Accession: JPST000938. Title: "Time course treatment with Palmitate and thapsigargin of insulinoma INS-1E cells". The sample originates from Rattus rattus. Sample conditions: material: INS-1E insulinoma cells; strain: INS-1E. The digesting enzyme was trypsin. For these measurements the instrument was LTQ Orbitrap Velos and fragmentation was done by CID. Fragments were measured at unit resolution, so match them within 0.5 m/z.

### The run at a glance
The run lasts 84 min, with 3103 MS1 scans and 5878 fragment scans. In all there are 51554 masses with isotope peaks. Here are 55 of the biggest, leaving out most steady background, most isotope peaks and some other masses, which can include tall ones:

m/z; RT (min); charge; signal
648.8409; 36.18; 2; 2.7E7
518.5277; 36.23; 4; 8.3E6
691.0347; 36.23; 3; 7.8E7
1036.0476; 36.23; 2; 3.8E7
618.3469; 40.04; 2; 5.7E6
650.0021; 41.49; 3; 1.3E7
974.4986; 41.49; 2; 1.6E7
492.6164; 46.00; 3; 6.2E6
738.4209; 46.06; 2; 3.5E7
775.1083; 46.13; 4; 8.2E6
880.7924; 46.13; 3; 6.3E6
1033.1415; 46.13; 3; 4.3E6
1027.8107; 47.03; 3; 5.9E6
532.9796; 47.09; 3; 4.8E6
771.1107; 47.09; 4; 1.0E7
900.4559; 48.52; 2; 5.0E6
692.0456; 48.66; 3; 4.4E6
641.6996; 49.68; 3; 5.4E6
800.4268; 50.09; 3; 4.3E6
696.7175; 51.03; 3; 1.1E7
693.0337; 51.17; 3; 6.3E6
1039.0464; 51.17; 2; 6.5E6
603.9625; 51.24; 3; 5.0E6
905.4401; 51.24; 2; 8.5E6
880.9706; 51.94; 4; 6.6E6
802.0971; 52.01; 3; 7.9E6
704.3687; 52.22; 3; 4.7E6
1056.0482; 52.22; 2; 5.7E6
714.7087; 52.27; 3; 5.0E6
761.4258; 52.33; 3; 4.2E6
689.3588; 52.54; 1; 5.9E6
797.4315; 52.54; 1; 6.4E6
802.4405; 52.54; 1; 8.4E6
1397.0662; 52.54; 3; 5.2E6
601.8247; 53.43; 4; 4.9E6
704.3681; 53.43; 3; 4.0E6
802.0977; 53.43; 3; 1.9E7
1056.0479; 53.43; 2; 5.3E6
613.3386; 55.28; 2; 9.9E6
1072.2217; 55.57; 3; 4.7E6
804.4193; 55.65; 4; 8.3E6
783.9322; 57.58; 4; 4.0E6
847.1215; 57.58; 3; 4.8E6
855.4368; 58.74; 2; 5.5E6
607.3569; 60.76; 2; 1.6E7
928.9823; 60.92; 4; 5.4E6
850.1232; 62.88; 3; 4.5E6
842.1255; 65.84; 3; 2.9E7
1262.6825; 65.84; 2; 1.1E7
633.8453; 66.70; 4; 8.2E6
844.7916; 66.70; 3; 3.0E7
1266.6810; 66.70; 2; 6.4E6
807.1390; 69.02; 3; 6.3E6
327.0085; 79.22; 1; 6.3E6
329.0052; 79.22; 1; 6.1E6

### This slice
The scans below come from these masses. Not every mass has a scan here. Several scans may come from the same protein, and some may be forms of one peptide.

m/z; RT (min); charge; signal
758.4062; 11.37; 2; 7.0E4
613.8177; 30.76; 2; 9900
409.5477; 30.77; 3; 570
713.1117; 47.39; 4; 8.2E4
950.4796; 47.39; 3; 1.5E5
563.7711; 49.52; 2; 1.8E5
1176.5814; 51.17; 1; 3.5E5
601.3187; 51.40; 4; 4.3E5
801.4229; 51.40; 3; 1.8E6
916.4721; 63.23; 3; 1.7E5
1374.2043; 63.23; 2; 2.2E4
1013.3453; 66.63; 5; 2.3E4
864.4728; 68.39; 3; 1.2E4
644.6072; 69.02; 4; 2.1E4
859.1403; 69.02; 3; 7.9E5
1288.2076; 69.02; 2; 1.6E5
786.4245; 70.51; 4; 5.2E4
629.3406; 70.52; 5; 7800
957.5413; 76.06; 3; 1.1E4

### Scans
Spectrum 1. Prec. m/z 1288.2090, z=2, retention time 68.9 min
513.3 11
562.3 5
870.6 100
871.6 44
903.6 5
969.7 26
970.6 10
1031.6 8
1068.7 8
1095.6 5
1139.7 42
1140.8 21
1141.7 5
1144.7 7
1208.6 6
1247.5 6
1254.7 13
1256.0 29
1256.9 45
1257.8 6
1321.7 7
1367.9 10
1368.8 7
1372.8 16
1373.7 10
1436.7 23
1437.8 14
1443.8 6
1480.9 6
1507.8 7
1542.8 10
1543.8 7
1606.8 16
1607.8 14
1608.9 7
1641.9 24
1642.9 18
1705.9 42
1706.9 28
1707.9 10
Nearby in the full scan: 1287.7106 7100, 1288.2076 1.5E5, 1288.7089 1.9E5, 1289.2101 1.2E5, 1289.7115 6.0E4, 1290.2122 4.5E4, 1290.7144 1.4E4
Hits:
#1 (+304.21)-SGIM(+15.99)EEQLLDAVVPFLPLQR (confidence 0.99)
Protein: Torsin-2A (Tor2a, Q6AYR4, Rattus norvegicus)
Peak annotations:
513.3 11 y4
562.3 5 b3
870.6 100 y7
871.6 44 y7 13C
903.6 5 ?
969.7 26 y8
970.6 10 y8 13C
1031.6 8 ?
1068.7 8 y9
1095.6 5 b7
1139.7 42 y10
1140.8 21 y10 13C
1141.7 5 ?
1144.7 7 ?
1208.6 6 b8
1247.5 6 ?
1254.7 13 y11
1256.0 29 ?
1256.9 45 ?
1257.8 6 ?
1321.7 7 b9
1367.9 10 y12
1368.8 7 y12 13C
1372.8 16 ?
1373.7 10 ?
1436.7 23 b10
1437.8 14 b10 13C
1443.8 6 ?
1480.9 6 y13
1507.8 7 b11
1542.8 10 ?
1543.8 7 ?
1606.8 16 b12
1607.8 14 b12 13C
1608.9 7 ?
1641.9 24 ?
1642.9 18 ?
1705.9 42 b13
1706.9 28 b13 13C
1707.9 10 ?

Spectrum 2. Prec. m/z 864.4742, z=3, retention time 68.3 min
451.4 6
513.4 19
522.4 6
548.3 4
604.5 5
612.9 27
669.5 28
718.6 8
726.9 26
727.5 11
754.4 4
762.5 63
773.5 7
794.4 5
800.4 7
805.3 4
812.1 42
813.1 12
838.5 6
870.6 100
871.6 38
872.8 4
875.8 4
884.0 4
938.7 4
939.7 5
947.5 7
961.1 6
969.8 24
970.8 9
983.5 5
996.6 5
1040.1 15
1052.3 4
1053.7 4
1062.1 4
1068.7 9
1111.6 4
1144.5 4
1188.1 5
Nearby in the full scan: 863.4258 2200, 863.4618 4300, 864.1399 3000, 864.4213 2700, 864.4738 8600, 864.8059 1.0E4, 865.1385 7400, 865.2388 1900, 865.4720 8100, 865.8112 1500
Hits:
#1 (+304.21)-SGIM(+31.99)EEQLLDAVVPFLPLQR (confidence 0.40)
Protein: Torsin-2A (Tor2a, Q6AYR4, Rattus norvegicus), if the peptide is right
Peak annotations:
451.4 6 ?
513.4 19 y4
522.4 6 ?
548.3 4 ?
604.5 5 ?
612.9 27 b8(2+)
669.5 28 b9(2+)
718.6 8 ?
726.9 26 b10(2+)
727.5 11 ?
754.4 4 ?
762.5 63 b11(2+)
773.5 7 y6
794.4 5 ?
800.4 7 ?
805.3 4 y14(2+)
812.1 42 b12(2+)
813.1 12 ?
838.5 6 ?
870.6 100 y7
871.6 38 y7 13C
872.8 4 ?
875.8 4 ?
884.0 4 ?
938.7 4 ?
939.7 5 ?
947.5 7 ?
961.1 6 ?
969.8 24 y8
970.8 9 y8 13C
983.5 5 b6
996.6 5 ?
1040.1 15 b16(2+)
1052.3 4 ?
1053.7 4 ?
1062.1 4 ?
1068.7 9 y9
1111.6 4 b7
1144.5 4 ?
1188.1 5 ?

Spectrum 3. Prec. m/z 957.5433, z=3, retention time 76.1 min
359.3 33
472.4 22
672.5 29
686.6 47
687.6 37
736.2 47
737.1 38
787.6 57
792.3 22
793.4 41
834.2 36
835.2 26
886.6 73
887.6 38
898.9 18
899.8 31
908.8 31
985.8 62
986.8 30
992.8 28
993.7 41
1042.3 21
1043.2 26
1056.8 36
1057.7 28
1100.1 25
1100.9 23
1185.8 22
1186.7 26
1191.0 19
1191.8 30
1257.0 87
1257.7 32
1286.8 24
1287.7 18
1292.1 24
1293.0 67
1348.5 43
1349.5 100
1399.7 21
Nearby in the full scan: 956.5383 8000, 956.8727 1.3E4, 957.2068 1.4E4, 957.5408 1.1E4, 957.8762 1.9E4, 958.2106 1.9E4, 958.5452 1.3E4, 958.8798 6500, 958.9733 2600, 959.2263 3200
Hits: not identified

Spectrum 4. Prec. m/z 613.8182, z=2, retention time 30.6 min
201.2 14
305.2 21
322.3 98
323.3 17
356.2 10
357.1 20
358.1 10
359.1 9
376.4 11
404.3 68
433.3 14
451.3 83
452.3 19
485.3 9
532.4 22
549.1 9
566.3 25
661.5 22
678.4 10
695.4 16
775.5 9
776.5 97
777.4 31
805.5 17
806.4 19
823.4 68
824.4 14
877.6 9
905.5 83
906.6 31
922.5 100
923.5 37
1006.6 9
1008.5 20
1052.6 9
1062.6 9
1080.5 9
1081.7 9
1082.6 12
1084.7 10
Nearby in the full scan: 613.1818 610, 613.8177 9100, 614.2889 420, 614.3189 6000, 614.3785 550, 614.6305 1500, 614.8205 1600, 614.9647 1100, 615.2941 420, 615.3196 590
Hits:
#1 (+304.21)-VQEDEFR (confidence 0.99)
Protein: Prostaglandin F2 receptor negative regulator (Ptgfrn, Q62786, Rattus norvegicus)
Peak annotations:
201.2 14 ?
305.2 21 y2-17
322.3 98 y2
323.3 17 ?
356.2 10 ?
357.1 20 ?
358.1 10 ?
359.1 9 ?
376.4 11 a1
404.3 68 b1
433.3 14 y3-18
451.3 83 y3
452.3 19 y3 13C
485.3 9 ?
532.4 22 b2
549.1 9 ?
566.3 25 y4
661.5 22 b3
678.4 10 y5-17
695.4 16 y5
775.5 9 ?
776.5 97 b4
777.4 31 b4 13C
805.5 17 y6-18
806.4 19 y6-17
823.4 68 y6
824.4 14 y6 13C
877.6 9 ?
905.5 83 b5
906.6 31 b5 13C
922.5 100 ?
923.5 37 ?
1006.6 9 ?
1008.5 20 ?
1052.6 9 b6
1062.6 9 ?
1080.5 9 ?
1081.7 9 ?
1082.6 12 ?
1084.7 10 ?

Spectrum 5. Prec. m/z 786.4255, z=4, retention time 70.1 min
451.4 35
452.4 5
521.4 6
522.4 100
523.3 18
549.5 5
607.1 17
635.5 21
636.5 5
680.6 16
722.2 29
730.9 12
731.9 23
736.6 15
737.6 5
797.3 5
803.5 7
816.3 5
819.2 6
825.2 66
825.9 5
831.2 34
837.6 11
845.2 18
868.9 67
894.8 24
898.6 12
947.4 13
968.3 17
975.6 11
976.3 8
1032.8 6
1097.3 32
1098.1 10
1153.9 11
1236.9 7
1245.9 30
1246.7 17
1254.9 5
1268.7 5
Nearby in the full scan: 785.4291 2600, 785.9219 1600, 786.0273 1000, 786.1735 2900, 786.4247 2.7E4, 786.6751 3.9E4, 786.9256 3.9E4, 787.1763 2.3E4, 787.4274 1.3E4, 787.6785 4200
Hits:
#1 (+304.21)-THVDILNDFTLDVM(+15.99)EELTTLAK(+304.21) (confidence 0.99)
Protein: Uridine 5'-monophosphate synthase (Umps, A0ABK0M2N2, Rattus norvegicus)
Peak annotations:
451.4 35 y1
452.4 5 y1 13C
521.4 6 ?
522.4 100 y2
523.3 18 y2 13C
549.5 5 b7(2+)
607.1 17 b8(2+)
635.5 21 y3
636.5 5 y3 13C
680.6 16 b9(2+)
722.2 29 ?
730.9 12 b10(2+)
731.9 23 ?
736.6 15 y4
737.6 5 y4 13C
797.3 5 ?
803.5 7 ?
816.3 5 ?
819.2 6 ?
825.2 66 ?
825.9 5 ?
831.2 34 ?
837.6 11 y5
845.2 18 b12(2+)
868.9 67 ?
894.8 24 b13(2+)
898.6 12 ?
947.4 13 ?
968.3 17 b14(2+)
975.6 11 ?
976.3 8 ?
1032.8 6 b15(2+)
1097.3 32 b16(2+)
1098.1 10 ?
1153.9 11 b17(2+)
1236.9 7 ?
1245.9 30 b19-18(2+)
1246.7 17 ?
1254.9 5 b19(2+)
1268.7 5 ?

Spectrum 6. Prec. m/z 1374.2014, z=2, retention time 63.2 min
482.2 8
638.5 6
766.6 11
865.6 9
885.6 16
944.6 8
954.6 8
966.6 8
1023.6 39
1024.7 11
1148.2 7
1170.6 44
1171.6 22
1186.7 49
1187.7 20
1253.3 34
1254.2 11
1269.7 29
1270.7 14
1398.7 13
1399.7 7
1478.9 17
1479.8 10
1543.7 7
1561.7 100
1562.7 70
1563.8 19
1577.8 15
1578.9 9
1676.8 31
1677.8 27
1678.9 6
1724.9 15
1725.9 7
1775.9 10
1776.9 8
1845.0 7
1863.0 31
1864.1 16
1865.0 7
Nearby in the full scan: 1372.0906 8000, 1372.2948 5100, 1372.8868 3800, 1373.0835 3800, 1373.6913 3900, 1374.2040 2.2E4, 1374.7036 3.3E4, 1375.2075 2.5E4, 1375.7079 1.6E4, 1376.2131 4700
Hits:
#1 (+42.01)-AEPLK(+304.21)SVDYEVFGTVQGVC(+57.02)FR (confidence 0.99)
Protein: Acylphosphatase-2 (Acyp2, P35745, Rattus norvegicus)
Peak annotations:
482.2 8 y3
638.5 6 y5
766.6 11 y6
865.6 9 y7
885.6 16 b5
944.6 8 a6
954.6 8 b6-18
966.6 8 y8
1023.6 39 y9
1024.7 11 y9 13C
1148.2 7 y17(2+)
1170.6 44 y10
1171.6 22 y10 13C
1186.7 49 b8
1187.7 20 b8 13C
1253.3 34 y19(2+)
1254.2 11 ?
1269.7 29 y11
1270.7 14 y11 13C
1398.7 13 y12
1399.7 7 y12 13C
1478.9 17 b10
1479.8 10 b10 13C
1543.7 7 y13-18
1561.7 100 y13
1562.7 70 y13 13C
1563.8 19 ?
1577.8 15 b11
1578.9 9 b11 13C
1676.8 31 y14
1677.8 27 y14 13C
1678.9 6 ?
1724.9 15 b12
1725.9 7 b12 13C
1775.9 10 y15
1776.9 8 y15 13C
1845.0 7 y16-18
1863.0 31 y16
1864.1 16 y16 13C
1865.0 7 ?

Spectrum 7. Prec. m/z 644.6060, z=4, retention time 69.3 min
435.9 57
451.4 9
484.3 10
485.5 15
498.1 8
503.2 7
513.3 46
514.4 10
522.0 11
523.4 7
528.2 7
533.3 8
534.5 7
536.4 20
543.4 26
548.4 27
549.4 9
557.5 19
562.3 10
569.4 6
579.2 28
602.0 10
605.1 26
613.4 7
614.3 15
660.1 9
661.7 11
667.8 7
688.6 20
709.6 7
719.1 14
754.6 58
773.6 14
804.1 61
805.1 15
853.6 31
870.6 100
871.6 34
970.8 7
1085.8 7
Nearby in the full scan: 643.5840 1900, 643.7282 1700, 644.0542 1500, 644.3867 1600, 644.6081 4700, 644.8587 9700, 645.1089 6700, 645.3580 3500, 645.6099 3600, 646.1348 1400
The same neutral mass as scan 1, in a different charge state and at about the same time. The peaks in common include scan 1's b3, y4 and y7.
Hits:
#1 (+304.21)-SGIM(+15.99)EEQLLDAVVPFLPLQR (confidence 0.90)
Protein: Torsin-2A (Tor2a, Q6AYR4, Rattus norvegicus)
Peak annotations:
435.9 57 y7(2+)
451.4 9 ?
484.3 10 ?
485.5 15 y8(2+)
498.1 8 ?
503.2 7 ?
513.3 46 y4
514.4 10 y4 13C
522.0 11 ?
523.4 7 ?
528.2 7 ?
533.3 8 ?
534.5 7 ?
536.4 20 ?
543.4 26 ?
548.4 27 ?
549.4 9 ?
557.5 19 ?
562.3 10 b3
569.4 6 ?
579.2 28 ?
602.0 10 ?
605.1 26 ?
613.4 7 ?
614.3 15 ?
660.1 9 ?
661.7 11 ?
667.8 7 ?
688.6 20 ?
709.6 7 ?
719.1 14 b10(2+)
754.6 58 b11(2+)
773.6 14 y6
804.1 61 b12(2+)
805.1 15 ?
853.6 31 b13(2+)
870.6 100 y7
871.6 34 y7 13C
970.8 7 ?
1085.8 7 ?

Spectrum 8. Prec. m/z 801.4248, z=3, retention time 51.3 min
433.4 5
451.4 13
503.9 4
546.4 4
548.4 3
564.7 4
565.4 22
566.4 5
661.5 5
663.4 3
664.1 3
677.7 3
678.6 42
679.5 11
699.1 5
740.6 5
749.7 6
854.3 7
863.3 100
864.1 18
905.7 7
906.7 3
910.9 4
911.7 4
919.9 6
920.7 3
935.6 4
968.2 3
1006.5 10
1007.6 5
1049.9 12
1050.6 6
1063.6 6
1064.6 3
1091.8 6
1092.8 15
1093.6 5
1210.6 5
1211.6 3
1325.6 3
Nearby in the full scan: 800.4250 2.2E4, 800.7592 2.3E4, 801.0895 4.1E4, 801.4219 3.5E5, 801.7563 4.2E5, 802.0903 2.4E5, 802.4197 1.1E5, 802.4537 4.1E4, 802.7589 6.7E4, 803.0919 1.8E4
Hits:
#1 (+304.21)-QLC(+57.02)DNAGFDATNILNK(+304.21) (confidence 0.99)
Protein: T-complex protein 1 subunit eta (Cct7, A0A8I6AR12, Rattus norvegicus)
Peak annotations:
433.4 5 ?
451.4 13 y1
503.9 4 ?
546.4 4 b2
548.4 3 y2-17
564.7 4 ?
565.4 22 y2
566.4 5 y2 13C
661.5 5 ?
663.4 3 b9(2+)
664.1 3 ?
677.7 3 ?
678.6 42 y3
679.5 11 y3 13C
699.1 5 ?
740.6 5 ?
749.7 6 ?
854.3 7 ?
863.3 100 b13(2+)
864.1 18 ?
905.7 7 y5
906.7 3 y5 13C
910.9 4 ?
911.7 4 ?
919.9 6 ?
920.7 3 ?
935.6 4 b5
968.2 3 ?
1006.5 10 b6
1007.6 5 b6 13C
1049.9 12 ?
1050.6 6 ?
1063.6 6 b7
1064.6 3 b7 13C
1091.8 6 ?
1092.8 15 ?
1093.6 5 ?
1210.6 5 b8
1211.6 3 b8 13C
1325.6 3 b9

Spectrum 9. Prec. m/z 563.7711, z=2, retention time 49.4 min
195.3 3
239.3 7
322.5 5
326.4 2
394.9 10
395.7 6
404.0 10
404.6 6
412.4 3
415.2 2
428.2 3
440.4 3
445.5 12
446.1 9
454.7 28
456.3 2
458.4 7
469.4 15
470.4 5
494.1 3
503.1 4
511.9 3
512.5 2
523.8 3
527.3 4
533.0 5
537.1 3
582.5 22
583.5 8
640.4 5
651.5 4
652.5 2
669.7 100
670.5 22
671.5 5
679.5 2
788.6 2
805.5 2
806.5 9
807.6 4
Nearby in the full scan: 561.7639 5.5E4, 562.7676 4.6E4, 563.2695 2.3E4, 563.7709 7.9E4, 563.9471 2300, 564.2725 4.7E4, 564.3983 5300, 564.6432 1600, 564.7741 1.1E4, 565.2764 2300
Hits: no confident match

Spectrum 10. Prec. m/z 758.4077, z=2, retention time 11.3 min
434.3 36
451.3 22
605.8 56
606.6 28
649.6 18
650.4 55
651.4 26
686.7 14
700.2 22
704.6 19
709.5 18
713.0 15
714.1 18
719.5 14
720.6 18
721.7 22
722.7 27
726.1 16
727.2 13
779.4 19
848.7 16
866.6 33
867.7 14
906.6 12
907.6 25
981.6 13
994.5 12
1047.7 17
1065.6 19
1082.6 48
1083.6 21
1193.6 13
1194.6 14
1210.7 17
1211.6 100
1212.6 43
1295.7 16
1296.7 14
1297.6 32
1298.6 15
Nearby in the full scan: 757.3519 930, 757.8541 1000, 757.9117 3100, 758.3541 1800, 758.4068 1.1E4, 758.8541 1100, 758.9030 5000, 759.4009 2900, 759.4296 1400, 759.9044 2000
Hits:
#1 (+304.21)-ETDEQSAK(+304.21) (confidence 0.99)
Protein: RNA-binding motif protein, X-linked 2 (Rbmx2, B0BN49, Rattus norvegicus)
Peak annotations:
434.3 36 b1
451.3 22 y1
605.8 56 ?
606.6 28 ?
649.6 18 ?
650.4 55 b3
651.4 26 b3 13C
686.7 14 ?
700.2 22 ?
704.6 19 ?
709.5 18 ?
713.0 15 ?
714.1 18 ?
719.5 14 ?
720.6 18 ?
721.7 22 ?
722.7 27 ?
726.1 16 ?
727.2 13 ?
779.4 19 b4
848.7 16 ?
866.6 33 y5
867.7 14 y5 13C
906.6 12 ?
907.6 25 b5
981.6 13 y6
994.5 12 b6
1047.7 17 ?
1065.6 19 b7
1082.6 48 y7
1083.6 21 y7 13C
1193.6 13 ?
1194.6 14 ?
1210.7 17 ?
1211.6 100 ?
1212.6 43 ?
1295.7 16 ?
1296.7 14 ?
1297.6 32 ?
1298.6 15 ?

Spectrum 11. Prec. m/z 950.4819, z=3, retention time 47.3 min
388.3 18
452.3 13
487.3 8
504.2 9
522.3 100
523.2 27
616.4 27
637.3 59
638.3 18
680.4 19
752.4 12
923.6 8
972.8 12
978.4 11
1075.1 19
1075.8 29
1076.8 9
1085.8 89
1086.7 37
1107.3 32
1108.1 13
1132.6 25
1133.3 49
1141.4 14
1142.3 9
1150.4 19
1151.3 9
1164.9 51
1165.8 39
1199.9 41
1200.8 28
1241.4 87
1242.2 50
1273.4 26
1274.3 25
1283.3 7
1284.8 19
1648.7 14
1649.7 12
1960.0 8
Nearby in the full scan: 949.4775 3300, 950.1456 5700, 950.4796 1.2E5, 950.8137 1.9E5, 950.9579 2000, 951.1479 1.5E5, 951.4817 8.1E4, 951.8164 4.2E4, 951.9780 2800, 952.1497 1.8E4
Hits:
#1 (+304.21)-M(+15.99)VEPENAVTITPLRPEDDYSPR (confidence 0.90)
Protein: Scribble planar cell polarity protein (Scrib, A0ABK0LKA1, Rattus norvegicus)
Peak annotations:
388.3 18 ?
452.3 13 b1
487.3 8 ?
504.2 9 y4-18
522.3 100 y4
523.2 27 ?
616.4 27 ?
637.3 59 y5
638.3 18 y5 13C
680.4 19 b3
752.4 12 y6
923.6 8 ?
972.8 12 y17(2+)
978.4 11 y8
1075.1 19 ?
1075.8 29 ?
1076.8 9 ?
1085.8 89 y19(2+)
1086.7 37 ?
1107.3 32 b17(2+)
1108.1 13 ?
1132.6 25 ?
1133.3 49 ?
1141.4 14 y20-18(2+)
1142.3 9 ?
1150.4 19 y20(2+)
1151.3 9 ?
1164.9 51 b18(2+)
1165.8 39 ?
1199.9 41 y21(2+)
1200.8 28 ?
1241.4 87 ?
1242.2 50 ?
1273.4 26 ?
1274.3 25 ?
1283.3 7 ?
1284.8 19 ?
1648.7 14 ?
1649.7 12 ?
1960.0 8 ?

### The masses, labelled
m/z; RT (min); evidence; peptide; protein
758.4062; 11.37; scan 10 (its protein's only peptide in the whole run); (+304.21)-ETDEQSAK(+304.21); Rbmx2 (rests on one peptide)
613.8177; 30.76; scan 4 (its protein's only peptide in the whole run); (+304.21)-VQEDEFR; Ptgfrn (rests on one peptide)
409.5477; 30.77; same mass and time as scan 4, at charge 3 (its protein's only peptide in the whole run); (+304.21)-VQEDEFR; Ptgfrn (rests on one peptide)
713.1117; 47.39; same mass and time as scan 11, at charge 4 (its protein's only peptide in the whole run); (+304.21)-M(+15.99)VEPENAVTITPLRPEDDYSPR; Scrib (rests on one peptide)
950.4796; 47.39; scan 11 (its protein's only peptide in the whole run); (+304.21)-M(+15.99)VEPENAVTITPLRPEDDYSPR; Scrib (rests on one peptide)
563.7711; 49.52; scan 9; unlabelled; -
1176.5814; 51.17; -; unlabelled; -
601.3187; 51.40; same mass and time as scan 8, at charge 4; (+304.21)-QLC(+57.02)DNAGFDATNILNK(+304.21); Cct7
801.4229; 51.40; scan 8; (+304.21)-QLC(+57.02)DNAGFDATNILNK(+304.21); Cct7
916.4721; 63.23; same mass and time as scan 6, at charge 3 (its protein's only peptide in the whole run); (+42.01)-AEPLK(+304.21)SVDYEVFGTVQGVC(+57.02)FR; Acyp2 (rests on one peptide)
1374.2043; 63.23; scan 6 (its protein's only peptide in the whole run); (+42.01)-AEPLK(+304.21)SVDYEVFGTVQGVC(+57.02)FR; Acyp2 (rests on one peptide)
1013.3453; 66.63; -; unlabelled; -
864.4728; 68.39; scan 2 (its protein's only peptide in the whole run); (+304.21)-SGIM(+31.99)EEQLLDAVVPFLPLQR (only a guess); Tor2a, if the peptide is right (rests on one peptide)
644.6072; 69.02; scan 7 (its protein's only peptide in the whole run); (+304.21)-SGIM(+15.99)EEQLLDAVVPFLPLQR; Tor2a (rests on one peptide)
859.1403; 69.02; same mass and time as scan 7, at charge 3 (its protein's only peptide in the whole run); (+304.21)-SGIM(+15.99)EEQLLDAVVPFLPLQR; Tor2a (rests on one peptide)
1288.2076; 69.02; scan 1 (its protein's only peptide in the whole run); (+304.21)-SGIM(+15.99)EEQLLDAVVPFLPLQR; Tor2a (rests on one peptide)
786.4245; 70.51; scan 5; (+304.21)-THVDILNDFTLDVM(+15.99)EELTTLAK(+304.21); Umps
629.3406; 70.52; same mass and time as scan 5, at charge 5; (+304.21)-THVDILNDFTLDVM(+15.99)EELTTLAK(+304.21); Umps
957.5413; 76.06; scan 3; unlabelled; -